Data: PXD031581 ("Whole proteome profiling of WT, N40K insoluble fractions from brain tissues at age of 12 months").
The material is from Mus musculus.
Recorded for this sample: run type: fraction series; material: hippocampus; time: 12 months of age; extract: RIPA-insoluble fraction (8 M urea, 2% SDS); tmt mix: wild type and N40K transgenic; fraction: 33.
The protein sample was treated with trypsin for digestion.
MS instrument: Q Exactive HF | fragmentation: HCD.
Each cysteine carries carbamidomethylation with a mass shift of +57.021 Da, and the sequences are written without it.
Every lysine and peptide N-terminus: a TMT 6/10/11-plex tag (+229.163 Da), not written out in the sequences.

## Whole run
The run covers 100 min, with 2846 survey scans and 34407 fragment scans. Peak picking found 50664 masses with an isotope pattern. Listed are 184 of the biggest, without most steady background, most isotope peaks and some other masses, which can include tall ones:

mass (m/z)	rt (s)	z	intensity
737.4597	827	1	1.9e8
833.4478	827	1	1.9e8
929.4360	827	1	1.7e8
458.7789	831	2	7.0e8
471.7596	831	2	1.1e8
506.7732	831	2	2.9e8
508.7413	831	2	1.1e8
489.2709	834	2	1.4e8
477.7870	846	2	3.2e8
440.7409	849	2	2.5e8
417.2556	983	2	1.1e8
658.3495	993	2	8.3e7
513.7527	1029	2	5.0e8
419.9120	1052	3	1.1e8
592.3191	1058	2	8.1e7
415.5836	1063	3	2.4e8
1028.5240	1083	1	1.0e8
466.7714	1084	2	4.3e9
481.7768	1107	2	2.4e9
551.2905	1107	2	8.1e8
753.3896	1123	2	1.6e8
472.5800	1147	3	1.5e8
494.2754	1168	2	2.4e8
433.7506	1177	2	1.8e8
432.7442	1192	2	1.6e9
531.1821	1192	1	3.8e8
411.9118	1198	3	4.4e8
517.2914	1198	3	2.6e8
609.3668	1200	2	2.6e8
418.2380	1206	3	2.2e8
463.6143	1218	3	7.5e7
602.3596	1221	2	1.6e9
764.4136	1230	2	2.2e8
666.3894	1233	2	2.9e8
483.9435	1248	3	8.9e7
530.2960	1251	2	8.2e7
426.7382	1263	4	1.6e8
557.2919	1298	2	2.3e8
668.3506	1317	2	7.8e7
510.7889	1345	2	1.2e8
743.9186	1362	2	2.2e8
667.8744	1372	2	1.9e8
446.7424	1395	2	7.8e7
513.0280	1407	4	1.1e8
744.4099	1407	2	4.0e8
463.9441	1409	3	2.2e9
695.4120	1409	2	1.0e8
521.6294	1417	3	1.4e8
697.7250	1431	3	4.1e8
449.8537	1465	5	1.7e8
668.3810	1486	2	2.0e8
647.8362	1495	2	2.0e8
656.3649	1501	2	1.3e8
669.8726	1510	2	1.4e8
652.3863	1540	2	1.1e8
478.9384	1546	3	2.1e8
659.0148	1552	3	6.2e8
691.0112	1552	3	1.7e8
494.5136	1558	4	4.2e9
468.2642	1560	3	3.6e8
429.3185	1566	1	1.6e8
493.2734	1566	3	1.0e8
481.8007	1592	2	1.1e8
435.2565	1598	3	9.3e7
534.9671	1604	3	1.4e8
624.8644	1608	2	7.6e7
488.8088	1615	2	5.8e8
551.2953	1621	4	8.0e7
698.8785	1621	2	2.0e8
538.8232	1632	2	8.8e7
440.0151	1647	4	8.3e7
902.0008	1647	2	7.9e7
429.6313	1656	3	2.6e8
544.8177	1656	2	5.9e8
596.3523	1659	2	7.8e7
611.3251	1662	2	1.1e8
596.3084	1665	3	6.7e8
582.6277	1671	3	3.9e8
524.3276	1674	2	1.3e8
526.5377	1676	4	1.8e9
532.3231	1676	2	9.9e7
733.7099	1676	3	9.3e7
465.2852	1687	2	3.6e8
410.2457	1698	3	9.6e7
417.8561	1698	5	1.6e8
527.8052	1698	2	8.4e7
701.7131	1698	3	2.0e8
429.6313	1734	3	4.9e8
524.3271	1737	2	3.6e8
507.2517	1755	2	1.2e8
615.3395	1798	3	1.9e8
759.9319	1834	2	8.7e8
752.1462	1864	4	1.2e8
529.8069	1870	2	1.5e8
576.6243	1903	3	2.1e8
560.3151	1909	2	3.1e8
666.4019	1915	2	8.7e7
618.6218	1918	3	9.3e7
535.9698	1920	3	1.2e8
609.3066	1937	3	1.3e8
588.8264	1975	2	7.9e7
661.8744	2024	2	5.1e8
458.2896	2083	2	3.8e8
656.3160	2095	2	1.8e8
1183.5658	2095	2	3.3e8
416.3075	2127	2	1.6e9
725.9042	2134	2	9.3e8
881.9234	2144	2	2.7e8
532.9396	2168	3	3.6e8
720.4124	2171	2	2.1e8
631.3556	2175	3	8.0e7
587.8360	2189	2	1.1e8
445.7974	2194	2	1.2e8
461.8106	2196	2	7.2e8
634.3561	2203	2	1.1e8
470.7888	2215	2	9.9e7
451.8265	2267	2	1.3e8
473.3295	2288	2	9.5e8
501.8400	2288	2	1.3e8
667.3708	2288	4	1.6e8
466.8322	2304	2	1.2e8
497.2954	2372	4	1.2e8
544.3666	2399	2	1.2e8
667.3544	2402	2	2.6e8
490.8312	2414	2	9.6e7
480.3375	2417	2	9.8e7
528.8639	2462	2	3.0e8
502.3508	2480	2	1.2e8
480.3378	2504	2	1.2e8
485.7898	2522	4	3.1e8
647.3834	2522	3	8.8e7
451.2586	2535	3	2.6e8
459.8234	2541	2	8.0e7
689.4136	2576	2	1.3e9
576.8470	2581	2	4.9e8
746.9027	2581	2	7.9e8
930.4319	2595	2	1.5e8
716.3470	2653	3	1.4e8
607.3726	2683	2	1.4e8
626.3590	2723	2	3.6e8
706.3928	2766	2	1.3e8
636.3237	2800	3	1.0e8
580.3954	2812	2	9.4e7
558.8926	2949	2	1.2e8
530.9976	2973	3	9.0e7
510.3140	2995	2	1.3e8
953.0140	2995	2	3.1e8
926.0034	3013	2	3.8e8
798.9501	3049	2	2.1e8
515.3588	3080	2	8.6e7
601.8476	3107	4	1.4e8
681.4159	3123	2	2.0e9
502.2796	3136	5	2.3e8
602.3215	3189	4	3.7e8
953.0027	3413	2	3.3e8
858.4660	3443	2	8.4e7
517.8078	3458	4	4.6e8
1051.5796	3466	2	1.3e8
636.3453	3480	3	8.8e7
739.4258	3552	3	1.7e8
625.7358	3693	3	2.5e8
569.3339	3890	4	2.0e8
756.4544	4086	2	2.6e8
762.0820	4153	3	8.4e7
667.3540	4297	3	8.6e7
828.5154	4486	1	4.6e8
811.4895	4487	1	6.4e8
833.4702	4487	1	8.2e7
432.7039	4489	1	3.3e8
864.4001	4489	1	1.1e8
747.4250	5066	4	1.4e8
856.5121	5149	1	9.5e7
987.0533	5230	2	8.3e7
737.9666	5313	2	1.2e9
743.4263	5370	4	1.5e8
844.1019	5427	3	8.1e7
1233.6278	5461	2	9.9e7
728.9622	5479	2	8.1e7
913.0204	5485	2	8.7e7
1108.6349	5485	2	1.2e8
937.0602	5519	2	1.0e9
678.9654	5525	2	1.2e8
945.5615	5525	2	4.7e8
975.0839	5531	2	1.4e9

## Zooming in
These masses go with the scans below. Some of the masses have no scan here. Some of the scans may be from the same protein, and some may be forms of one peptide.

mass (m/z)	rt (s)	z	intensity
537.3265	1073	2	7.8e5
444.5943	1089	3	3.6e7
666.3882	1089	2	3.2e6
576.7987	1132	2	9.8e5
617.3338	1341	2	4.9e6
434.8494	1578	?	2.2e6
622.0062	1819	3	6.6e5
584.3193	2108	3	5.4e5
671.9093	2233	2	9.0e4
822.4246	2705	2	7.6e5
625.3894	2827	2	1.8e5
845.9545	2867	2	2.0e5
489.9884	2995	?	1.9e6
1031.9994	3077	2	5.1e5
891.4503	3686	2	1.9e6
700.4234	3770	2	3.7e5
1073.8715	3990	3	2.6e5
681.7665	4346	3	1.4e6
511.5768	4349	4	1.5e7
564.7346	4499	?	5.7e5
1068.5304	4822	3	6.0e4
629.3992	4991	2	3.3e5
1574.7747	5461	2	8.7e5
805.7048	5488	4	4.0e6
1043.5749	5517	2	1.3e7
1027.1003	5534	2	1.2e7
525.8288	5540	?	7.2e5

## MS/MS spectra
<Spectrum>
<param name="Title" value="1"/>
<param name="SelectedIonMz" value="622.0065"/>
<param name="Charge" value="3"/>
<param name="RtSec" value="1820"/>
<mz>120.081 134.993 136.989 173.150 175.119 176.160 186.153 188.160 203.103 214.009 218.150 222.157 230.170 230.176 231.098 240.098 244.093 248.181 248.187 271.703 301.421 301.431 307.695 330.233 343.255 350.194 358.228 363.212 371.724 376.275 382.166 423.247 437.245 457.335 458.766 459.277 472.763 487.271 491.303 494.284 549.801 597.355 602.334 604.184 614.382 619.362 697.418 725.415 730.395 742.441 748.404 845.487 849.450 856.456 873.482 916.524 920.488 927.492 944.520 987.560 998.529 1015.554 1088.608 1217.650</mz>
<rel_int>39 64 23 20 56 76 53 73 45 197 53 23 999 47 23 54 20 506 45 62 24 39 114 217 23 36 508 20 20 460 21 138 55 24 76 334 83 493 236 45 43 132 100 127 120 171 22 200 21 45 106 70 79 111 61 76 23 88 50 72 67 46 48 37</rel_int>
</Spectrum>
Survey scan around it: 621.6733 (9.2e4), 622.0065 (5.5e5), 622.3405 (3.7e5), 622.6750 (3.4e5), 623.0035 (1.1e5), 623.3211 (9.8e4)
Ranked matches:
  IRDQMAATEQDK | very strong, 99%
Protein: Sarcoplasmic/endoplasmic reticulum calcium ATPase 1 (Atp2a1, Q8R429)
Assigned peaks: 230.170 -> tag ion, 307.695 -> b3²⁺, 343.255 -> b1, 363.212 -> b4-NH3²⁺, 371.724 -> b4²⁺, 376.275 -> y1, 437.245 -> b5²⁺, 472.763 -> b6²⁺, 491.303 -> y2, 549.801 -> b8-H2O²⁺, 597.355 -> b3-NH3, 602.334 -> y3-NH3, 614.382 -> b3, 619.362 -> y3, 725.415 -> b4-NH3, 730.395 -> y4-H2O, 742.441 -> b4, 748.404 -> y4, 845.487 -> a5, 849.450 -> y5, 856.456 -> b5-NH3, 873.482 -> b5, 916.524 -> a6, 920.488 -> y6, 927.492 -> b6-NH3, 944.520 -> b6, 987.560 -> a7, 998.529 -> b7-NH3, 1015.554 -> b7

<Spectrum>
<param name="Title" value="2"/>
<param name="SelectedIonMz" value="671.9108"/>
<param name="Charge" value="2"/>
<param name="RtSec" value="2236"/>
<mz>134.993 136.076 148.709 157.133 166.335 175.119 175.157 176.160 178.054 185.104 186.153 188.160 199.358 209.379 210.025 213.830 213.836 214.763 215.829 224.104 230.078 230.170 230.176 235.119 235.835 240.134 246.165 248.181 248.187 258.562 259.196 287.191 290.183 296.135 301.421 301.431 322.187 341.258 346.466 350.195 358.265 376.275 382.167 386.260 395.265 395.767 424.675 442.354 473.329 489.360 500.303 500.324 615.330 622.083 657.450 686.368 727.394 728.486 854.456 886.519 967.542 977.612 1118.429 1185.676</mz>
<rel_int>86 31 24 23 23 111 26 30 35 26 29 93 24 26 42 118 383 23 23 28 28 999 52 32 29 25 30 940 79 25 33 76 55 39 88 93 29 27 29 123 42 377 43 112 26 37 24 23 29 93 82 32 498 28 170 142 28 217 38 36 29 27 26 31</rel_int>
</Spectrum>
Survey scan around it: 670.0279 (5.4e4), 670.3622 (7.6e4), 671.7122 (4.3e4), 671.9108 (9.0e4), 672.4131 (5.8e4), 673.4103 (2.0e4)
Ranked matches:
  GVNDAPALK | very strong, 99%
Protein: Sarcoplasmic/endoplasmic reticulum calcium ATPase 1 (Atp2a1, Q8R429) (or a close relative)
Assigned peaks: 230.170 -> tag ion, 240.134 -> internal-APA, 259.196 -> a1, 287.191 -> b1, 358.265 -> a2, 376.275 -> y1, 386.260 -> b2, 489.360 -> y2, 500.303 -> b3, 615.330 -> b4, 657.450 -> y4, 686.368 -> b5, 728.486 -> y5, 854.456 -> b7, 967.542 -> b8

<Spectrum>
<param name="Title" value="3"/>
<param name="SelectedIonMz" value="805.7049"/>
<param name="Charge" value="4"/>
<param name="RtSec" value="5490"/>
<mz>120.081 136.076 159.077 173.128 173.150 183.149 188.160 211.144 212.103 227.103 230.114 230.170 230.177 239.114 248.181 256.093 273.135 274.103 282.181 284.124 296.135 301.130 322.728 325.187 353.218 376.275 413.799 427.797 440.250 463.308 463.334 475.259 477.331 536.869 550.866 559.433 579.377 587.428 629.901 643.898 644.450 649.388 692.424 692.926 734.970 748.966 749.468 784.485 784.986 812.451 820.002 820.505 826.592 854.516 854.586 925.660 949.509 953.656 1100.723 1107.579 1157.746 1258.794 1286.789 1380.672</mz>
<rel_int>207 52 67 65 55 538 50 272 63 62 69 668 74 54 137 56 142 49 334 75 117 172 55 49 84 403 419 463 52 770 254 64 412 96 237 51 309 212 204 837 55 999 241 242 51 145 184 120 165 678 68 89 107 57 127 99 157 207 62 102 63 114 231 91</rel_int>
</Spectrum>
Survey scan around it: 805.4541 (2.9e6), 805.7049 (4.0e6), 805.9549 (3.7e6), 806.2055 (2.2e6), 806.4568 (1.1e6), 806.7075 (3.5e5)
Ranked matches:
  KGPLVFGEPIAASLGTDGTHYWSK as its M+1 isotope | very strong, 99%
Protein: Dihydropyrimidinase-related protein 1 (Crmp1, P97427)
Assigned peaks: 120.081 -> F immonium, 136.076 -> Y immonium, 159.077 -> internal-AS, 183.149 -> internal-PL-CO, 211.144 -> internal-PL, 212.103 -> internal-AAS-H2O, 227.103 -> internal-EP, 230.114 -> internal-AAS, 230.170 -> tag ion, 239.114 -> internal-TH, 256.093 -> internal-GTD-H2O, 273.135 -> internal-HY-CO, 274.103 -> internal-GTD, 282.181 -> internal-PIA, 284.124 -> internal-GEP, 296.135 -> internal-GTH, 301.130 -> internal-HY, 322.728 -> b2²⁺, 353.218 -> internal-PIAA, 376.275 -> y1, 427.797 -> b4²⁺, 440.250 -> internal-PIAAS, 463.308 -> y2, 475.259 -> y5²⁺, 477.331 -> b5²⁺, 550.866 -> b6²⁺, 559.433 -> a1, 579.377 -> b7²⁺, 587.428 -> b1, 643.898 -> b8²⁺, 644.450 -> b2, 649.388 -> y3, 692.424 -> b9²⁺, 692.926 -> b9²⁺ iso1, 748.966 -> b10²⁺, 749.468 -> b10²⁺ iso1, 784.485 -> b11²⁺, 784.986 -> b11²⁺ iso1, 812.451 -> y4, 820.002 -> b12²⁺, 820.505 -> b12²⁺ iso1, 826.592 -> a4, 854.516 -> b13-H2O²⁺, 854.586 -> b4, 925.660 -> a5, 949.509 -> y5, 953.656 -> b5, 1100.723 -> b6, 1107.579 -> y7, 1157.746 -> b7, 1258.794 -> a8, 1286.789 -> b8, 1380.672 -> y10

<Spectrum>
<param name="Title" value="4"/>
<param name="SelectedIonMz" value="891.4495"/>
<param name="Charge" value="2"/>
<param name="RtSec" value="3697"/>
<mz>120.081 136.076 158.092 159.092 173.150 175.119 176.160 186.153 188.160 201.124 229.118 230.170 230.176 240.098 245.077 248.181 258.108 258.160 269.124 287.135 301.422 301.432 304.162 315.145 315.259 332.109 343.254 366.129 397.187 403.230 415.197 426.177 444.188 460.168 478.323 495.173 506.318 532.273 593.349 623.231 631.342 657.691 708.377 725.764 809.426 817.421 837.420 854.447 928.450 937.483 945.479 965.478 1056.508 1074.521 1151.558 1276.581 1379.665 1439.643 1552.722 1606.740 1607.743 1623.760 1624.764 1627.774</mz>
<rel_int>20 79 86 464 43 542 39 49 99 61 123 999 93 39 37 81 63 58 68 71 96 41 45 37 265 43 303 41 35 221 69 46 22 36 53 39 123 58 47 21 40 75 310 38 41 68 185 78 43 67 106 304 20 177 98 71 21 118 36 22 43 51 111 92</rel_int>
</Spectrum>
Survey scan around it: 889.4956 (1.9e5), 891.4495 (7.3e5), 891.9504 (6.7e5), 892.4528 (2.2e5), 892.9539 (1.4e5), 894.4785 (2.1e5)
Ranked matches:
  LYSDEQWVEVER | very strong, 99%
Protein: Copine-6 (Cpne6, Q9Z140)
Assigned peaks: 136.076 -> Y immonium, 158.092 -> y1-NH3, 159.092 -> W immonium, 175.119 -> y1, 201.124 -> internal-VE-CO, 229.118 -> internal-VE, 230.170 -> tag ion, 240.098 -> internal-EQ-H2O, 245.077 -> internal-DE, 258.108 -> internal-EQ, 287.135 -> y2-NH3, 304.162 -> y2, 315.145 -> internal-QW, 315.259 -> a1, 332.109 -> internal-SDE, 343.254 -> b1, 366.129 -> internal-YSD, 397.187 -> internal-WVE-H2O, 403.230 -> y3, 415.197 -> internal-WVE, 426.177 -> internal-EQW-H2O, 444.188 -> internal-EQW, 460.168 -> internal-SDEQ, 478.323 -> a2, 495.173 -> internal-YSDE, 506.318 -> b2, 532.273 -> y4, 593.349 -> b3, 631.342 -> y5, 708.377 -> b4, 809.426 -> a5, 817.421 -> y6, 837.420 -> b5, 928.450 -> y7-NH3, 937.483 -> a6, 945.479 -> y7, 965.478 -> b6, 1056.508 -> y8-H2O, 1074.521 -> y8, 1151.558 -> b7, 1276.581 -> y10, 1379.665 -> b9, 1439.643 -> y11

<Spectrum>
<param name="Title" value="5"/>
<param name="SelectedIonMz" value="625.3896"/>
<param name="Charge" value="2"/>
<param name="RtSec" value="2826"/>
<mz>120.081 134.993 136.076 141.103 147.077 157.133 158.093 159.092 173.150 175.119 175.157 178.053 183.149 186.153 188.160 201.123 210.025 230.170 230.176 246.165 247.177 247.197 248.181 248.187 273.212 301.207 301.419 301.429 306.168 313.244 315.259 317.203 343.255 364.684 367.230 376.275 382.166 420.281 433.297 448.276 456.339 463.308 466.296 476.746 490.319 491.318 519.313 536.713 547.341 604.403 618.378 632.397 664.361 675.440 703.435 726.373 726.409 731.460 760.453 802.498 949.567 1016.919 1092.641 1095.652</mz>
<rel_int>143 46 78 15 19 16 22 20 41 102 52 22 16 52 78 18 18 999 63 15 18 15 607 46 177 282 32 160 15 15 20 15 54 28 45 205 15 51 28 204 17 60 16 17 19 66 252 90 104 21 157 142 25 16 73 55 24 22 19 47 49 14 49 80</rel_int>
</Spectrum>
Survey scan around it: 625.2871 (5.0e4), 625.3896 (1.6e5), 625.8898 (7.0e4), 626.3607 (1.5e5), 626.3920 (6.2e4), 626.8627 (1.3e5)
Ranked matches:
  AFALAGNK | very strong, 99%
Protein: Pregnancy zone protein (Pzp, Q61838)
Assigned peaks: 120.081 -> F immonium, 230.170 -> tag ion, 273.212 -> a1, 301.207 -> b1, 376.275 -> y1, 420.281 -> a2, 448.276 -> b2, 490.319 -> y2, 491.318 -> a3, 519.313 -> b3, 547.341 -> y3, 604.403 -> a4, 618.378 -> y4, 632.397 -> b4, 675.440 -> a5, 703.435 -> b5, 731.460 -> y5, 760.453 -> b6, 802.498 -> y6, 949.567 -> y7

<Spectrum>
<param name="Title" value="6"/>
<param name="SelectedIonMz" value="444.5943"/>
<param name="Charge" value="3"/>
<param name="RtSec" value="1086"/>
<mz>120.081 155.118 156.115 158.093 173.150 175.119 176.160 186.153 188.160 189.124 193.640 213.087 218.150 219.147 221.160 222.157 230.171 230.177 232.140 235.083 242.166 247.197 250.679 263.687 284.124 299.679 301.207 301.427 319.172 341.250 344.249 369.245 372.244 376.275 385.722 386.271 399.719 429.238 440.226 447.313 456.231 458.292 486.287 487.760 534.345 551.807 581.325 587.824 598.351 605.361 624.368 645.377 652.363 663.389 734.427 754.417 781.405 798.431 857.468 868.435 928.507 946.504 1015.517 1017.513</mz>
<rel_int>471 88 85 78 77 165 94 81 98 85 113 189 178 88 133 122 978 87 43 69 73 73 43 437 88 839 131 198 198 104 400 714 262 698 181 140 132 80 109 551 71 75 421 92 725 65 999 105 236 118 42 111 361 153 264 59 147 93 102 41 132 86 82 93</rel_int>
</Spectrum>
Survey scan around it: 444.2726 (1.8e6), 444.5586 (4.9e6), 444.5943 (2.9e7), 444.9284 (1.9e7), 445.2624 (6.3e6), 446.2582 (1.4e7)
Ranked matches:
  RPDAESAK | very strong, 99%
Protein: Nuclease EXOG, mitochondrial (Exog, Q8C163)
Assigned peaks: 193.640 -> b1²⁺, 213.087 -> internal-PD, 230.171 -> tag ion, 242.166 -> b2²⁺, 284.124 -> internal-PDA, 299.679 -> b3²⁺, 376.275 -> y1, 386.271 -> b1, 399.719 -> b5²⁺, 447.313 -> y2, 534.345 -> y3, 581.325 -> b3-NH3, 598.351 -> b3, 645.377 -> y4-H2O, 652.363 -> b4-NH3, 663.389 -> y4, 734.427 -> y5, 781.405 -> b5-NH3, 798.431 -> b5, 868.435 -> b6-NH3, 946.504 -> y7

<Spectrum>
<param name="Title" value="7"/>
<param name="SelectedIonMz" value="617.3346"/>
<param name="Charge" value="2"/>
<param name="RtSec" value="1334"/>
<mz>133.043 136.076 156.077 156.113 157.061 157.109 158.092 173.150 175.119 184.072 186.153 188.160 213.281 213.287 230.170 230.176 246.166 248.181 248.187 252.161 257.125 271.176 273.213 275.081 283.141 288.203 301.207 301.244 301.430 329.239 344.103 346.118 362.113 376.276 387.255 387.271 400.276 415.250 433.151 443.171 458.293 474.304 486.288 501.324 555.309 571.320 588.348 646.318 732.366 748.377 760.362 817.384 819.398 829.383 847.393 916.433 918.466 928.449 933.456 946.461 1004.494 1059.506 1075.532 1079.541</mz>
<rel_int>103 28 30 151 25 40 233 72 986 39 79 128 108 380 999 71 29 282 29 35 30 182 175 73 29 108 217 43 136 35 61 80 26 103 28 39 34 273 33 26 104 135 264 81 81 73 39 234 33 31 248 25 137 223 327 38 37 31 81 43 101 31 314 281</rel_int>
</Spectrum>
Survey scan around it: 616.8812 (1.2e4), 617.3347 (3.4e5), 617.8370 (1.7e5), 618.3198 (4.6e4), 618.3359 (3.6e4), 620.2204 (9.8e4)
Ranked matches:
  ANACNSVIR | very strong, 99%
Protein: Sarcoplasmic/endoplasmic reticulum calcium ATPase 1 (Atp2a1, Q8R429)
Assigned peaks: 133.043 -> C(cam) immonium, 157.109 -> y1-H2O, 158.092 -> y1-NH3, 175.119 -> y1, 230.170 -> tag ion, 271.176 -> y2-NH3, 273.213 -> a1, 275.081 -> internal-CN, 288.203 -> y2, 301.207 -> b1, 344.103 -> internal-CNS-H2O, 346.118 -> internal-NAC, 362.113 -> internal-CNS, 387.255 -> a2, 387.271 -> y3, 415.250 -> b2, 433.151 -> internal-ACNS, 458.293 -> a3, 474.304 -> y4, 486.288 -> b3, 571.320 -> y5-NH3, 588.348 -> y5, 646.318 -> b4, 732.366 -> a5, 748.377 -> y6, 760.362 -> b5, 819.398 -> a6, 829.383 -> b6-H2O, 847.393 -> b6, 916.433 -> y8-NH3, 918.466 -> a7, 928.449 -> b7-H2O, 933.456 -> y8, 946.461 -> b7

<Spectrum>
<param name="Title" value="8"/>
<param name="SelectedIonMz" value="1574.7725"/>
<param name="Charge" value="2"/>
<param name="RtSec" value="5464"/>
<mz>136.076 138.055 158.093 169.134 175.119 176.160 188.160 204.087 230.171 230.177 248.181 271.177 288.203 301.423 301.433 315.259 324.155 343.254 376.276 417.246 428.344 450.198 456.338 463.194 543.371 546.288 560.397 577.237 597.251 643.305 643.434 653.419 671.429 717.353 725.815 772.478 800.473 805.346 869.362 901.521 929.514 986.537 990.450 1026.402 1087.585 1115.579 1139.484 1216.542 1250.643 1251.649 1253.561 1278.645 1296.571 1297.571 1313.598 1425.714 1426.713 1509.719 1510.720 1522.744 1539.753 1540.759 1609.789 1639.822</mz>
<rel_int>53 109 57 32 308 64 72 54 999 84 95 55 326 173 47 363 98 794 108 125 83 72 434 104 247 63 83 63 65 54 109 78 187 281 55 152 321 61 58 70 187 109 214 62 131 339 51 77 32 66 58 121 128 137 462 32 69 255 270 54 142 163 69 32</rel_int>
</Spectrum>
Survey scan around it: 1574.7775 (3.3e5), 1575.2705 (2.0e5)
Ranked matches:
  LLSQEEGEYFNVPVPPEGSEGNEELR as its M+1 isotope | strong, 85%
Protein: Protein kinase C beta type (Prkcb, P68404)
Assigned peaks: 136.076 -> Y immonium, 158.093 -> y1-NH3, 175.119 -> y1, 230.171 -> tag ion, 271.177 -> y2-NH3, 288.203 -> y2, 315.259 -> a1, 324.155 -> internal-PPE, 343.254 -> b1, 417.246 -> y3, 428.344 -> a2, 456.338 -> b2, 543.371 -> b3, 546.288 -> y4, 597.251 -> internal-PPEGSE, 643.305 -> y5-NH3, 643.434 -> a4, 653.419 -> b4-H2O, 671.429 -> b4, 717.353 -> y6, 772.478 -> a5, 800.473 -> b5, 901.521 -> a6, 929.514 -> b6, 986.537 -> b7, 990.450 -> y9, 1087.585 -> a8, 1115.579 -> b8, 1216.542 -> y11, 1250.643 -> a9, 1251.649 -> a9 iso1, 1278.645 -> b9, 1296.571 -> y12-NH3, 1297.571 -> y12-NH3 iso1, 1313.598 -> y12, 1425.714 -> b10, 1426.713 -> b10 iso1, 1509.719 -> y14, 1510.720 -> y14 iso1, 1539.753 -> b11, 1540.759 -> b11 iso1

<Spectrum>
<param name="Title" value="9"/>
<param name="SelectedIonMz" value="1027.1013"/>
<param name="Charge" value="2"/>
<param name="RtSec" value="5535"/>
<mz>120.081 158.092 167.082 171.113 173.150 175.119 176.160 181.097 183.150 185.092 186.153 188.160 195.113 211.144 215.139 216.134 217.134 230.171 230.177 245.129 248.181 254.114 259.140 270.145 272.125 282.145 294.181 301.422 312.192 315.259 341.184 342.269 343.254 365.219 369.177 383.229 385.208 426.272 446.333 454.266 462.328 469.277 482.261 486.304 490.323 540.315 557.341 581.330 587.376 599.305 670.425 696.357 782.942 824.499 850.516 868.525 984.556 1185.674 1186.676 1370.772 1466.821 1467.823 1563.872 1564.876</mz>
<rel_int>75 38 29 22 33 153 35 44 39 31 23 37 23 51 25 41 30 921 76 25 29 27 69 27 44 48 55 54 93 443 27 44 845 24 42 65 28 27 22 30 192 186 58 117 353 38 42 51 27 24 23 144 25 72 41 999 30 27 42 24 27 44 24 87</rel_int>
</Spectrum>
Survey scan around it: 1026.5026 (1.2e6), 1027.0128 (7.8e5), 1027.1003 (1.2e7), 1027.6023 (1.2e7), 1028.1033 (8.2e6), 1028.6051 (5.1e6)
Ranked matches:
  LFPPSSLVDPTLAPLTR | very strong, 99%
Protein: Regulating synaptic membrane exocytosis protein 2 (Rims2, Q9EQZ7)
Assigned peaks: 120.081 -> F immonium, 158.092 -> y1-NH3, 167.082 -> internal-PS-H2O, 175.119 -> y1, 183.150 -> internal-PL-CO, 185.092 -> internal-PS, 195.113 -> internal-PP, 211.144 -> internal-PL, 215.139 -> internal-TL, 217.134 -> internal-FP-CO, 230.171 -> tag ion, 245.129 -> internal-FP, 254.114 -> internal-PSS-H2O, 259.140 -> y2-NH3, 272.125 -> internal-PSS, 282.145 -> internal-PPS, 294.181 -> internal-PTL-H2O, 312.192 -> internal-PTL, 315.259 -> a1, 343.254 -> b1, 369.177 -> internal-PPSS, 383.229 -> internal-PTLA, 385.208 -> internal-PSSL, 462.328 -> a2, 469.277 -> y4-NH3, 482.261 -> internal-PPSSL, 486.304 -> y4, 490.323 -> b2, 540.315 -> y5-NH3, 557.341 -> y5, 581.330 -> internal-PPSSLV, 587.376 -> b3, 599.305 -> internal-PSSLVD, 670.425 -> y6, 850.516 -> y8-H2O, 868.525 -> y8, 1185.674 -> b9, 1466.821 -> y14, 1467.823 -> y14 iso1, 1563.872 -> y15

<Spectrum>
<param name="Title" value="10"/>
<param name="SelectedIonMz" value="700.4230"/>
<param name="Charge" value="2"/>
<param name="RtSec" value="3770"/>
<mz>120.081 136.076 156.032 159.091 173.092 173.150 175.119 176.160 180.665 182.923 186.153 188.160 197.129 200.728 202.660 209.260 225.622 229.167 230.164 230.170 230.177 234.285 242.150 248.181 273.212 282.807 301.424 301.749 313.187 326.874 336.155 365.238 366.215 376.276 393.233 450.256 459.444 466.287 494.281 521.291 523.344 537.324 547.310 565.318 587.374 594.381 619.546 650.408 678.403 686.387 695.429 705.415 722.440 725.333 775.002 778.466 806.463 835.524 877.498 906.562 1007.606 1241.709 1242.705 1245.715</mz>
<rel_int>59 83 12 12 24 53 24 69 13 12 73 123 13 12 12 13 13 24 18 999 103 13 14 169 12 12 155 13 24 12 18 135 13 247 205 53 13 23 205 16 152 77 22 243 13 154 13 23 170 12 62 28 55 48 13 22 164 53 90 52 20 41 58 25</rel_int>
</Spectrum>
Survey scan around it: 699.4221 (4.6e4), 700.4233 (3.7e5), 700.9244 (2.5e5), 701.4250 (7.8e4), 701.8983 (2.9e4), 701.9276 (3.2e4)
Ranked matches:
  YTALQAFK | very strong, 99%
Protein: E3 ubiquitin-protein ligase UBR2 (Ubr2, Q6WKZ8)
Assigned peaks: 120.081 -> F immonium, 136.076 -> Y immonium, 173.092 -> internal-TA, 230.170 -> tag ion, 242.150 -> internal-LQ, 313.187 -> internal-ALQ, 365.238 -> a1, 376.276 -> y1, 393.233 -> b1, 466.287 -> a2, 494.281 -> b2, 523.344 -> y2, 537.324 -> a3, 547.310 -> b3-H2O, 565.318 -> b3, 594.381 -> y3, 650.408 -> a4, 678.403 -> b4, 705.415 -> y4-NH3, 722.440 -> y4, 778.466 -> a5, 806.463 -> b5, 835.524 -> y5, 877.498 -> b6, 906.562 -> y6, 1007.606 -> y7

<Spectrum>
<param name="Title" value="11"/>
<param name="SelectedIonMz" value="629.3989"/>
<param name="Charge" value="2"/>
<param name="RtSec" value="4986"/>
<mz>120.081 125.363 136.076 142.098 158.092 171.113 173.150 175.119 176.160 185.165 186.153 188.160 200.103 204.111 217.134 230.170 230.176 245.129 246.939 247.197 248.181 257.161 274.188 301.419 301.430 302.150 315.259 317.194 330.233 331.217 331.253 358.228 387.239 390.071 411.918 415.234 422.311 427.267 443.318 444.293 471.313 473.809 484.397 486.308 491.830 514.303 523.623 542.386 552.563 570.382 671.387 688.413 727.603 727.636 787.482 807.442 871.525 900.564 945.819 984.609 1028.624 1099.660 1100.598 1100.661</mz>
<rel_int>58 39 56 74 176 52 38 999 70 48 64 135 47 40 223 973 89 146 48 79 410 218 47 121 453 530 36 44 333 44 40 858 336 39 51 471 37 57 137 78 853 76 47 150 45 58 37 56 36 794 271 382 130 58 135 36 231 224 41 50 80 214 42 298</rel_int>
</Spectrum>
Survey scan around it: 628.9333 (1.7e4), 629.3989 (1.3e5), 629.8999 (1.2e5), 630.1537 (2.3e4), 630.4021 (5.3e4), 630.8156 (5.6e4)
Ranked matches:
  QLVPFGLVR | very strong, 99%
Protein: NADPH:adrenodoxin oxidoreductase, mitochondrial (Fdxr, Q61578)
Assigned peaks: 120.081 -> F immonium, 158.092 -> y1-NH3, 171.113 -> internal-GL, 175.119 -> y1, 217.134 -> internal-PF-CO, 230.170 -> tag ion, 245.129 -> internal-PF, 257.161 -> y2-NH3, 274.188 -> y2, 302.150 -> internal-PFG, 330.233 -> a1, 358.228 -> b1, 415.234 -> internal-PFGL, 427.267 -> y4-NH3, 443.318 -> a2, 444.293 -> y4, 471.313 -> b2, 514.303 -> internal-PFGLV, 542.386 -> a3, 570.382 -> b3, 671.387 -> y6-NH3, 688.413 -> y6, 787.482 -> y7, 871.525 -> b6, 900.564 -> y8, 984.609 -> b7

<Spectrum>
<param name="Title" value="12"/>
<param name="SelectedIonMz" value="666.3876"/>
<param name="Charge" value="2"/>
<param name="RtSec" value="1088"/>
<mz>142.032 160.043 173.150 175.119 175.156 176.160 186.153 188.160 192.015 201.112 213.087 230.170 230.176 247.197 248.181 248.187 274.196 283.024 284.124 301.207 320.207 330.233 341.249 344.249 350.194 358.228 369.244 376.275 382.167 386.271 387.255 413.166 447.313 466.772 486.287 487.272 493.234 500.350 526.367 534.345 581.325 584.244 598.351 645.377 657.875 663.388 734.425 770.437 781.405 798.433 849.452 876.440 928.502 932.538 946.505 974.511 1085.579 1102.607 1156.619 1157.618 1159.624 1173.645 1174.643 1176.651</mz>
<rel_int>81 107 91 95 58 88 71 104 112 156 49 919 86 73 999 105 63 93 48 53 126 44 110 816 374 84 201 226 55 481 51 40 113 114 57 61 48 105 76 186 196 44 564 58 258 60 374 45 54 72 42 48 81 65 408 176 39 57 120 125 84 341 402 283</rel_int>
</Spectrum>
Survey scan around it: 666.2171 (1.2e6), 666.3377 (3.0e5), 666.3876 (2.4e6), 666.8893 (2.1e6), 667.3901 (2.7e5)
The same neutral mass as scan 6, at another charge and at about the same time. Shared peaks include scan 6's b3, b5, y1, y2, y3, y4, y5 and y7.
Ranked matches:
  RPDAESAK | very strong, 99%
Protein: Nuclease EXOG, mitochondrial (Exog, Q8C163)
Assigned peaks: 230.170 -> tag ion, 284.124 -> internal-PDA, 376.275 -> y1, 386.271 -> b1, 413.166 -> internal-PDAE, 447.313 -> y2, 534.345 -> y3, 581.325 -> b3-NH3, 598.351 -> b3, 645.377 -> y4-H2O, 657.875 -> precursor-NH3²⁺, 663.388 -> y4, 734.425 -> y5, 770.437 -> a5, 781.405 -> b5-NH3, 798.433 -> b5, 849.452 -> y6, 928.502 -> y7-H2O, 946.505 -> y7

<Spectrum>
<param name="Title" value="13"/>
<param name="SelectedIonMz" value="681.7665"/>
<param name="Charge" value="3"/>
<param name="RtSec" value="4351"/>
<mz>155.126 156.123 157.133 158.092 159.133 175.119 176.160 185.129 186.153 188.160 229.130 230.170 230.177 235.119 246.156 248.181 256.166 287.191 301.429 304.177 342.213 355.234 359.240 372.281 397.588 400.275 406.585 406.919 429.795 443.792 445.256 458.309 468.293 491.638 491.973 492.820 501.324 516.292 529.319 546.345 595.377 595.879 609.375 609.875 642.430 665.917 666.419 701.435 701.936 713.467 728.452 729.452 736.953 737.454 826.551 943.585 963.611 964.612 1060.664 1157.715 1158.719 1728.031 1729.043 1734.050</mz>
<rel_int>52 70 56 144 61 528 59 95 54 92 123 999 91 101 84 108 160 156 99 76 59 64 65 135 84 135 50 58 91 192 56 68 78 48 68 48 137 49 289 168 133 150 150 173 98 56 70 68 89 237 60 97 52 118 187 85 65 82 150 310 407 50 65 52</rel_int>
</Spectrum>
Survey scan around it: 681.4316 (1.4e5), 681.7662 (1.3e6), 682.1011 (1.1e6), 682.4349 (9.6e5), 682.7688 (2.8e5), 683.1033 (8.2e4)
Ranked matches:
  GLEKPPHLAALVLAR | very strong, 99%
Protein: N-acylneuraminate cytidylyltransferase (Cmas, Q99KK2)
Assigned peaks: 157.133 -> internal-LA-CO, 158.092 -> y1-NH3, 175.119 -> y1, 185.129 -> internal-LA, 229.130 -> y2-NH3, 230.170 -> tag ion, 235.119 -> internal-PH, 246.156 -> y2, 256.166 -> internal-LAA, 287.191 -> b1, 342.213 -> y3-NH3, 355.234 -> internal-AALV, 359.240 -> y3, 372.281 -> a2, 400.275 -> b2, 443.792 -> b4²⁺, 445.256 -> internal-PPHL, 458.309 -> y4, 501.324 -> a3, 516.292 -> internal-PPHLA, 529.319 -> b3, 609.375 -> b7²⁺, 609.875 -> b7²⁺ iso1, 642.430 -> y6, 665.917 -> b8²⁺, 666.419 -> b8²⁺ iso1, 701.435 -> b9²⁺, 701.936 -> b9²⁺ iso1, 713.467 -> y7, 736.953 -> b10²⁺, 826.551 -> y8, 963.611 -> y9, 1060.664 -> y10, 1157.715 -> y11, 1158.719 -> y11 iso1

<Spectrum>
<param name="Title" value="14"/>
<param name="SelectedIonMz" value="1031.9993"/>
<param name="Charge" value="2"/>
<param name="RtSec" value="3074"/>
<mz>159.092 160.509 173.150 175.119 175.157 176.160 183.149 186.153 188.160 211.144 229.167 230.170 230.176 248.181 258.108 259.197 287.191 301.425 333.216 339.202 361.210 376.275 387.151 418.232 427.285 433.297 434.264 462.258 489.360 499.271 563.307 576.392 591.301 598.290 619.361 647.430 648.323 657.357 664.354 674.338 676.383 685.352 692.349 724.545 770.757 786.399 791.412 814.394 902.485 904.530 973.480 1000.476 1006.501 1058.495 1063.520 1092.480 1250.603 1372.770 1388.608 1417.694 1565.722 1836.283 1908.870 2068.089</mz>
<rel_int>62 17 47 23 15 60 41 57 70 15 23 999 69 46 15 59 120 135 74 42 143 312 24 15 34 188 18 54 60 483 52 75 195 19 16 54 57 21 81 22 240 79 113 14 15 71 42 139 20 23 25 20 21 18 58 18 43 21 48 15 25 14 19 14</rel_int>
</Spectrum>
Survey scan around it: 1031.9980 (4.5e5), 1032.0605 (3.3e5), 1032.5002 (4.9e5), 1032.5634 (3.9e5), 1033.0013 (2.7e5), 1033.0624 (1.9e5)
Ranked matches:
  GPDWEWGSQDGGEGK | very strong, 99%
Protein: E3 ubiquitin-protein ligase MIB2 (Mib2, Q8R516)
Assigned peaks: 159.092 -> W immonium, 230.170 -> tag ion, 259.197 -> a1, 287.191 -> b1, 376.275 -> y1, 433.297 -> y2, 499.271 -> b3, 619.361 -> y4, 657.357 -> a4, 676.383 -> y5, 685.352 -> b4, 786.399 -> a5, 791.412 -> y6, 814.394 -> b5, 1000.476 -> b6, 1006.501 -> y8, 1063.520 -> y9

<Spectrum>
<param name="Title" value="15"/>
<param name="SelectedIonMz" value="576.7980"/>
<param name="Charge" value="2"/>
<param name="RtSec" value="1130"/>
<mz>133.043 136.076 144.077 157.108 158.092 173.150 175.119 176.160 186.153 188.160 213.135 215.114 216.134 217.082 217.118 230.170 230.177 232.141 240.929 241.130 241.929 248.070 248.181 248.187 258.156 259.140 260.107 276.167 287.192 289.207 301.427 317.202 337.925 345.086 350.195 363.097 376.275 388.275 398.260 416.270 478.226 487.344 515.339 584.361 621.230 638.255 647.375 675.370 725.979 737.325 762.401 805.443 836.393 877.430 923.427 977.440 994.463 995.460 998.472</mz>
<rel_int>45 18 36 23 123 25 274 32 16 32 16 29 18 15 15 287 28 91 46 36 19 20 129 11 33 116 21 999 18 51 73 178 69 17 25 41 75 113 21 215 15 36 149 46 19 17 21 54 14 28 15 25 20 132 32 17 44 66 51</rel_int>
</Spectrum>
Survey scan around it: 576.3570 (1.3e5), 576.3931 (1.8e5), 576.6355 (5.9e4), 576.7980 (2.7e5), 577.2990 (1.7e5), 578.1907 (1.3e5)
Ranked matches:
  SVVCSDTR | very strong, 99%
Protein: STING ER exit protein (Steep1, Q8VDP2)
Assigned peaks: 133.043 -> C(cam) immonium, 157.108 -> y1-H2O, 158.092 -> y1-NH3, 175.119 -> y1, 217.082 -> internal-DT, 230.170 -> tag ion, 248.070 -> internal-CS, 258.156 -> y2-H2O, 259.140 -> y2-NH3, 260.107 -> internal-VC, 276.167 -> y2, 289.207 -> a1, 317.202 -> b1, 345.086 -> internal-CSD-H2O, 363.097 -> internal-CSD, 388.275 -> a2, 398.260 -> b2-H2O, 416.270 -> b2, 478.226 -> y4, 487.344 -> a3, 515.339 -> b3, 621.230 -> y5-NH3, 638.255 -> y5, 647.375 -> a4, 675.370 -> b4, 737.325 -> y6, 762.401 -> b5, 836.393 -> y7, 877.430 -> b6

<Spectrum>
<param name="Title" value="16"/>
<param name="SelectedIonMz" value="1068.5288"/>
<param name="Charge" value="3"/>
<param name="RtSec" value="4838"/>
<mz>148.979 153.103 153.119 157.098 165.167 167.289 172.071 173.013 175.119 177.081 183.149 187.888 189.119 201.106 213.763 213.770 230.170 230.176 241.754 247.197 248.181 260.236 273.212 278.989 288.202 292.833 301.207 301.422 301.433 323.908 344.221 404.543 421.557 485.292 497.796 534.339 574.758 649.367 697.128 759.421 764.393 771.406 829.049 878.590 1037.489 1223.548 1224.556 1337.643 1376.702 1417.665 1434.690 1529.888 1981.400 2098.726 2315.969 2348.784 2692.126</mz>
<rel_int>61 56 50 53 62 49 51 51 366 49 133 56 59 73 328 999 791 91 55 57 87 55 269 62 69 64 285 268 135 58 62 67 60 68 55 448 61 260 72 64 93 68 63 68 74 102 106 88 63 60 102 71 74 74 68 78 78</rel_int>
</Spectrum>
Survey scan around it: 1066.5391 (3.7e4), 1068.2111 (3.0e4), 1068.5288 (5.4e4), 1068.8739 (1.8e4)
Ranked matches:
  APSERPGTSAGTLSPMPLGESGEDDVFLR as its M+1 isotope | strong, 90%
Protein: PH and SEC7 domain-containing protein 3 (Psd3, Q2PFD7)
Assigned peaks: 175.119 -> y1, 230.170 -> tag ion, 273.212 -> a1, 288.202 -> y2, 301.207 -> b1, 485.292 -> b3, 534.339 -> y4, 649.367 -> y5, 764.393 -> y6, 771.406 -> b14²⁺, 1037.489 -> y9, 1223.548 -> y11, 1224.556 -> y11 iso1

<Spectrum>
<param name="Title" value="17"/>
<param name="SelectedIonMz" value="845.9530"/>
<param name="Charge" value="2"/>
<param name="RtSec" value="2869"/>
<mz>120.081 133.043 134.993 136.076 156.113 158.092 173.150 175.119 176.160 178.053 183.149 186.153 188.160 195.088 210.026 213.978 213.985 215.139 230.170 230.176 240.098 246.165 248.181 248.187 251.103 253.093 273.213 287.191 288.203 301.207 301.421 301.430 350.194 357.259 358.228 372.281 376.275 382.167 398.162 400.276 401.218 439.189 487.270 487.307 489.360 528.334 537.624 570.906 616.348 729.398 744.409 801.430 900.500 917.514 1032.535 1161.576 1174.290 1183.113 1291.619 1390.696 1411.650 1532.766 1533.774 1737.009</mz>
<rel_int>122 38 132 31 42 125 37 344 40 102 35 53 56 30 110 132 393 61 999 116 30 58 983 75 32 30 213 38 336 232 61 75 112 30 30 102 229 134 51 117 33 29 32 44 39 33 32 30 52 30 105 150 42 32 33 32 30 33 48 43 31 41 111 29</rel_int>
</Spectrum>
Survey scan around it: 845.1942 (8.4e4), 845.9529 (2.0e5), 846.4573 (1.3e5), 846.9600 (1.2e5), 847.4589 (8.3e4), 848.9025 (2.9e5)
Ranked matches:
  AVSEQGVCTLEIR | very strong, 99%
Protein: Myosin-binding protein H (Mybph, P70402)
Assigned peaks: 133.043 -> C(cam) immonium, 158.092 -> y1-NH3, 175.119 -> y1, 230.170 -> tag ion, 273.213 -> a1, 288.203 -> y2, 301.207 -> b1, 372.281 -> a2, 400.276 -> b2, 487.307 -> b3, 616.348 -> b4, 744.409 -> b5, 801.430 -> b6, 900.500 -> b7, 1161.576 -> b9, 1390.696 -> y12

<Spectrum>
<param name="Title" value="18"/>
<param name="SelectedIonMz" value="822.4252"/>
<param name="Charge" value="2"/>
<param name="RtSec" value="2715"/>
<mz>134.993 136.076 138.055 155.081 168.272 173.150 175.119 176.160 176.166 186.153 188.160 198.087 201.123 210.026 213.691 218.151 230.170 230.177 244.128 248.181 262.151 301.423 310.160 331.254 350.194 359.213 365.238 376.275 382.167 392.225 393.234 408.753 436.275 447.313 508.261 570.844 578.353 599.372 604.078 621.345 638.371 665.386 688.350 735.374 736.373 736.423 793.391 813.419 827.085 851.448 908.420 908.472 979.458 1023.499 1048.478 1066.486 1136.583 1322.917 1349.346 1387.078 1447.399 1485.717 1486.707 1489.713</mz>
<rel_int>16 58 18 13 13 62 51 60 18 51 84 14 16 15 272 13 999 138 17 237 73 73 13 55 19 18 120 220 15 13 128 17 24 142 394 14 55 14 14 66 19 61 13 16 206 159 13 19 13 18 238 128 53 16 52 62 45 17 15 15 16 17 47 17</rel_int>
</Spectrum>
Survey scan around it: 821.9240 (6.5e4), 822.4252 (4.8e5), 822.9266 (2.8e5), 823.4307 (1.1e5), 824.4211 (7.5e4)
Ranked matches:
  YDLDGDASMAK | very strong, 99%
Protein: Serine/threonine-protein kinase TBK1 (Tbk1, Q9WUN2)
Assigned peaks: 136.076 -> Y immonium, 230.170 -> tag ion, 365.238 -> a1, 376.275 -> y1, 393.234 -> b1, 447.313 -> y2, 508.261 -> b2, 578.353 -> y3, 621.345 -> b3, 665.386 -> y4, 736.373 -> b4, 736.423 -> y5, 793.391 -> b5, 813.419 -> precursor-H2O²⁺, 851.448 -> y6, 908.420 -> b6, 908.472 -> y7, 979.458 -> b7, 1023.499 -> y8, 1048.478 -> b8-H2O, 1066.486 -> b8, 1136.583 -> y9

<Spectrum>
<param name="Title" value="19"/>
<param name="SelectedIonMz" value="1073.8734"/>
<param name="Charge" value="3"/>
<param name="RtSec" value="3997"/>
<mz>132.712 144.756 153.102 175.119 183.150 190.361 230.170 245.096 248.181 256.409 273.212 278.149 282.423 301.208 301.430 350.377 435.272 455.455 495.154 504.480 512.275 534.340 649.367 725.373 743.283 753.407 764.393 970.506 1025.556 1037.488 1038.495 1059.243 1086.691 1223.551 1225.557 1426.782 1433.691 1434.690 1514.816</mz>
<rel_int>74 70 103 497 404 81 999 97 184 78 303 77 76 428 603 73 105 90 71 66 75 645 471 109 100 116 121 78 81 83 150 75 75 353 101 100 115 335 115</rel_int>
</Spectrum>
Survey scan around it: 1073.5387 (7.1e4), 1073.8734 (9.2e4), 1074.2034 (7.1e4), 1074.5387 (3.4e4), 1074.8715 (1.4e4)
Ranked matches:
  APSERPGTSAGTLSPM(ox)PLGESGEDDVFLR as its M+1 isotope | weak, 45%
  APSERP(ox)GTSAGTLSPMPLGESGEDDVFLR as its M+1 isotope | very weak, 30%
  APSERPGTSAGTLSP(ox)MPLGESGEDDVFLR as its M+1 isotope | very weak, 10%
The doubt is over which residue is modified.
Protein: PH and SEC7 domain-containing protein 3 (Psd3, Q2PFD7)
Assigned peaks (top candidate): 175.119 -> y1, 230.170 -> tag ion, 245.096 -> internal-PM(ox), 273.212 -> a1, 301.208 -> b1, 435.272 -> y3, 534.340 -> y4, 649.367 -> y5, 753.407 -> b5-NH3, 764.393 -> y6, 1025.556 -> b8, 1037.488 -> y9, 1038.495 -> y9 iso1, 1223.551 -> y11, 1433.691 -> y13, 1434.690 -> y13 iso1

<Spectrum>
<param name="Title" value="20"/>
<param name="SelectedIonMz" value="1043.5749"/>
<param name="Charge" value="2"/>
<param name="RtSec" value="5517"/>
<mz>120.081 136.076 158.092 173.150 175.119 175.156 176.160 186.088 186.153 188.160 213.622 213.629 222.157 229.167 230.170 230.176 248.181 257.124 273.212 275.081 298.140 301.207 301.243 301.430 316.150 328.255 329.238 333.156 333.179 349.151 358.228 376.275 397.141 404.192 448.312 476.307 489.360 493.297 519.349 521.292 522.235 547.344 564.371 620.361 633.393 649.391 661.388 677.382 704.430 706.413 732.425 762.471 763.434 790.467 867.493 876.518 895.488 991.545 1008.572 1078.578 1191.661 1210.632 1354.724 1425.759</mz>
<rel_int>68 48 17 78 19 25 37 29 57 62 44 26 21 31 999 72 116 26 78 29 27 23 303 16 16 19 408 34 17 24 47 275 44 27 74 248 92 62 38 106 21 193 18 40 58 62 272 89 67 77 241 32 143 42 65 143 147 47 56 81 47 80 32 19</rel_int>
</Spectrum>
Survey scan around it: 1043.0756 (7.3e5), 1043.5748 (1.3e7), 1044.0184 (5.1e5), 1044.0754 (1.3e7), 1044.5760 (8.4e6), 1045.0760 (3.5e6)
Ranked matches:
  VFANAYLSDLGGCIK | very strong, 99%
Protein: Aldehyde dehydrogenase 1A1 (Aldh1a1, P24549)
Assigned peaks: 120.081 -> F immonium, 136.076 -> Y immonium, 158.092 -> internal-AN-CO, 186.088 -> internal-AN, 230.170 -> tag ion, 257.124 -> internal-ANA, 275.081 -> internal-GGC, 298.140 -> internal-LSD-H2O, 301.243 -> a1, 316.150 -> internal-LSD, 329.238 -> b1, 333.156 -> internal-FAN, 349.151 -> internal-NAY, 376.275 -> y1, 404.192 -> internal-FANA, 448.312 -> a2, 476.307 -> b2, 489.360 -> y2, 519.349 -> a3, 547.344 -> b3, 633.393 -> a4, 649.391 -> y3, 661.388 -> b4, 704.430 -> a5, 706.413 -> y4, 732.425 -> b5, 763.434 -> y5, 867.493 -> a6, 876.518 -> y6, 895.488 -> b6, 991.545 -> y7, 1008.572 -> b7, 1078.578 -> y8, 1191.661 -> y9, 1210.632 -> b9, 1354.724 -> y10, 1425.759 -> y11

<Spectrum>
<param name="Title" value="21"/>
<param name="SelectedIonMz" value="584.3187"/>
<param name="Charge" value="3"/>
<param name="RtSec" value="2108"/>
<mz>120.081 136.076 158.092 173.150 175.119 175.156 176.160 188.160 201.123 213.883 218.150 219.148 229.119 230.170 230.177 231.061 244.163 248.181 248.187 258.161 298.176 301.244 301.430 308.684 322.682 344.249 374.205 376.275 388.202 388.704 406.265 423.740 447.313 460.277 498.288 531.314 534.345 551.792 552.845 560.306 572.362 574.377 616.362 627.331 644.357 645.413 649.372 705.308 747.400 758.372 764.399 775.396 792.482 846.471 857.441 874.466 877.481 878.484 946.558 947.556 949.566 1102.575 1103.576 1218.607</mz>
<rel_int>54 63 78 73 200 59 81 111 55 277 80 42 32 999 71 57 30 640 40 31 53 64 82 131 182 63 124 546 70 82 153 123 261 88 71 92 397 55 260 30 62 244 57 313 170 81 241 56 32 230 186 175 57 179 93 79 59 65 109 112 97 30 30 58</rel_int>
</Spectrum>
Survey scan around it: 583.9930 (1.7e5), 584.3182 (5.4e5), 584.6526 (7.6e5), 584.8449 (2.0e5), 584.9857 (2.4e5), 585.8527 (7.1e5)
Ranked matches:
  REEMVLDDSAK | very strong, 99%
Protein: Sarcoplasmic/endoplasmic reticulum calcium ATPase 1 (Atp2a1, Q8R429)
Assigned peaks: 230.170 -> tag ion, 258.161 -> b2²⁺, 322.682 -> b3²⁺, 376.275 -> y1, 388.202 -> b4²⁺, 447.313 -> y2, 498.288 -> b2-NH3, 534.345 -> y3, 551.792 -> b7²⁺, 616.362 -> a3, 627.331 -> b3-NH3, 644.357 -> b3, 649.372 -> y4, 747.400 -> a4, 758.372 -> b4-NH3, 764.399 -> y5, 775.396 -> b4, 846.471 -> a5, 857.441 -> b5-NH3, 874.466 -> b5, 877.481 -> y6, 878.484 -> y6 iso1, 1102.575 -> b7, 1103.576 -> b7 iso1

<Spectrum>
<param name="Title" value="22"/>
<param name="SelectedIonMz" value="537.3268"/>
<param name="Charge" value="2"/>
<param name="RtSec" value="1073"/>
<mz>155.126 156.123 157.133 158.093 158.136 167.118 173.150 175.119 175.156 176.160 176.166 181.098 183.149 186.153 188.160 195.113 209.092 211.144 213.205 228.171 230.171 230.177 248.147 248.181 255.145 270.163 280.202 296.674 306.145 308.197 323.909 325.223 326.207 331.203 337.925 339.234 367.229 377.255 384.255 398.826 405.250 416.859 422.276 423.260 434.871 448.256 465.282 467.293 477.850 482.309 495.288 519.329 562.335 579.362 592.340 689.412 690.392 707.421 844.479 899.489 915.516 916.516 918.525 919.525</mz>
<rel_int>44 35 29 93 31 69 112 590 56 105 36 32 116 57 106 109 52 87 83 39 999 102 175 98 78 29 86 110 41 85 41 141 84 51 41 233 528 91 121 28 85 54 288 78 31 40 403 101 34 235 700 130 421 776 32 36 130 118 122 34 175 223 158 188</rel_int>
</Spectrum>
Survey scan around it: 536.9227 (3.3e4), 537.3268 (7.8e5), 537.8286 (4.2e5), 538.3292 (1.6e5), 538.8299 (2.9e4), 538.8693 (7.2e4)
Ranked matches:
  HQPPPIR | strong, 95%
Protein: Dihydropyrimidinase-related protein 1 (Crmp1, P97427)
Assigned peaks: 158.093 -> y1-NH3, 167.118 -> internal-PP-CO, 175.119 -> y1, 183.149 -> internal-PI-CO, 195.113 -> internal-PP, 211.144 -> internal-PI, 230.171 -> tag ion, 308.197 -> internal-PPI, 339.234 -> a1, 367.229 -> b1, 405.250 -> internal-PPPI, 465.282 -> y4-NH3, 467.293 -> a2, 482.309 -> y4, 495.288 -> b2, 562.335 -> y5-NH3, 579.362 -> y5, 592.340 -> b3, 690.392 -> y6-NH3, 707.421 -> y6

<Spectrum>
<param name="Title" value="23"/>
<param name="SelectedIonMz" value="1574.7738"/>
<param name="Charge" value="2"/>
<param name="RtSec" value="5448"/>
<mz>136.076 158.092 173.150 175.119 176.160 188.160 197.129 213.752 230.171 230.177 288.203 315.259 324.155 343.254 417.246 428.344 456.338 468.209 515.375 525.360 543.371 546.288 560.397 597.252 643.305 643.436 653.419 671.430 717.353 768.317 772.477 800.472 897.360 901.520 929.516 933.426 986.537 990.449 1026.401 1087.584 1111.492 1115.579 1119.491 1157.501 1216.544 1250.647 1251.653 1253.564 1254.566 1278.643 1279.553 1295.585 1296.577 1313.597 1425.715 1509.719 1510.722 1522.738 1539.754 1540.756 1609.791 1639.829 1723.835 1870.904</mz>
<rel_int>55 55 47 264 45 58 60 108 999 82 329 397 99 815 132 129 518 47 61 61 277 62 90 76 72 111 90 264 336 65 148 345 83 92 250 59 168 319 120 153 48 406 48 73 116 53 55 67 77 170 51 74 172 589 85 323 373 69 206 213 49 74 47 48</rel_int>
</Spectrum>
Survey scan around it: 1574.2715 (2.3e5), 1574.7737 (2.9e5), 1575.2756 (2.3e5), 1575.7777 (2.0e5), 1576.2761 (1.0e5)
Ranked matches:
  LLSQEEGEYFNVPVPPEGSEGNEELR as its M+1 isotope | moderate, 70%
  LLSQEEGEYFN(deam)VPVPPEGSEGNEELR | very weak, 10%
Deamidation and a 13C precursor both add about 1 Da.
Protein: Protein kinase C beta type (Prkcb, P68404), if the peptide is right
Assigned peaks (top candidate): 136.076 -> Y immonium, 158.092 -> y1-NH3, 175.119 -> y1, 197.129 -> internal-VP, 230.171 -> tag ion, 288.203 -> y2, 315.259 -> a1, 324.155 -> internal-PPE, 343.254 -> b1, 417.246 -> y3, 428.344 -> a2, 456.338 -> b2, 468.209 -> internal-PPEGS, 515.375 -> a3, 525.360 -> b3-H2O, 543.371 -> b3, 546.288 -> y4, 597.252 -> internal-PPEGSE, 643.305 -> y5-NH3, 643.436 -> a4, 653.419 -> b4-H2O, 671.430 -> b4, 717.353 -> y6, 772.477 -> a5, 800.472 -> b5, 901.520 -> a6, 929.516 -> b6, 933.426 -> y8, 986.537 -> b7, 990.449 -> y9, 1087.584 -> a8, 1115.579 -> b8, 1119.491 -> y10, 1216.544 -> y11, 1250.647 -> a9, 1251.653 -> a9 iso1, 1278.643 -> b9, 1295.585 -> y12-H2O, 1296.577 -> y12-NH3, 1313.597 -> y12, 1425.715 -> b10, 1509.719 -> y14, 1510.722 -> y14 iso1, 1522.738 -> b11-NH3, 1539.754 -> b11, 1540.756 -> b11 iso1

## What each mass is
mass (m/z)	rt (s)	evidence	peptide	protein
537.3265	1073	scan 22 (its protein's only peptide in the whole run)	HQPPPIR	Crmp1 (rests on one peptide)
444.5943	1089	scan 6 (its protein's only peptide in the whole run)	RPDAESAK	Exog (rests on one peptide)
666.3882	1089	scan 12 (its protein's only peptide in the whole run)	RPDAESAK	Exog (rests on one peptide)
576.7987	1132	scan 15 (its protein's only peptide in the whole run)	SVVCSDTR	Steep1 (rests on one peptide)
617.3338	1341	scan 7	ANACNSVIR	Atp2a1
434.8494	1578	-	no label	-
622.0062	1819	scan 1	IRDQMAATEQDK	Atp2a1
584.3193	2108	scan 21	REEMVLDDSAK	Atp2a1
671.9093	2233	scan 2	GVNDAPALK	Atp2a1 (or a close relative)
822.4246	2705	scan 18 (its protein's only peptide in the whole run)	YDLDGDASMAK	Tbk1 (rests on one peptide)
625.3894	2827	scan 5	AFALAGNK	Pzp
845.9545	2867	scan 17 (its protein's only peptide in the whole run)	AVSEQGVCTLEIR	Mybph (rests on one peptide)
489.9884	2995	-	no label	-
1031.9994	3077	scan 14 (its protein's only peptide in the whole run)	GPDWEWGSQDGGEGK	Mib2 (rests on one peptide)
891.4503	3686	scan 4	LYSDEQWVEVER	Cpne6
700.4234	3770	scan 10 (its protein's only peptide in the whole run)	YTALQAFK	Ubr2 (rests on one peptide)
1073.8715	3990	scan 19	APSERPGTSAGTLSPM(ox)PLGESGEDDVFLR as its M+1 isotope (site uncertain)	Psd3
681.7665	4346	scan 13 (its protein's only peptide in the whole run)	GLEKPPHLAALVLAR	Cmas (rests on one peptide)
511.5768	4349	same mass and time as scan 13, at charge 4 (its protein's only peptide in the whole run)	GLEKPPHLAALVLAR	Cmas (rests on one peptide)
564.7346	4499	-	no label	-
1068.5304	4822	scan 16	APSERPGTSAGTLSPMPLGESGEDDVFLR as its M+1 isotope	Psd3
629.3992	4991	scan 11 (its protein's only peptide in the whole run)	QLVPFGLVR	Fdxr (rests on one peptide)
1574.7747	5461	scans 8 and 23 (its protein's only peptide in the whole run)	LLSQEEGEYFNVPVPPEGSEGNEELR as its M+1 isotope	Prkcb (rests on one peptide)
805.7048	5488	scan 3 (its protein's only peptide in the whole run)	KGPLVFGEPIAASLGTDGTHYWSK as its M+1 isotope	Crmp1 (rests on one peptide)
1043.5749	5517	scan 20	VFANAYLSDLGGCIK	Aldh1a1
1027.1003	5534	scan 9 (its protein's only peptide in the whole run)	LFPPSSLVDPTLAPLTR	Rims2 (rests on one peptide)
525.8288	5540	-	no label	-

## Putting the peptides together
- Scans 1, 2, 7 and 21: 4 peptides of Sarcoplasmic/endoplasmic reticulum calcium ATPase 1 (Atp2a1, Q8R429). These scans cover residues 235-246, 468-476, 573-583 and 704-712 of its 994 residues. 1 of the peptides could also come from a close relative.
- Scans 3 and 22: 2 peptides of Dihydropyrimidinase-related protein 1 (Crmp1, P97427). These scans cover residues 270-293 and 526-532 of its 572 residues.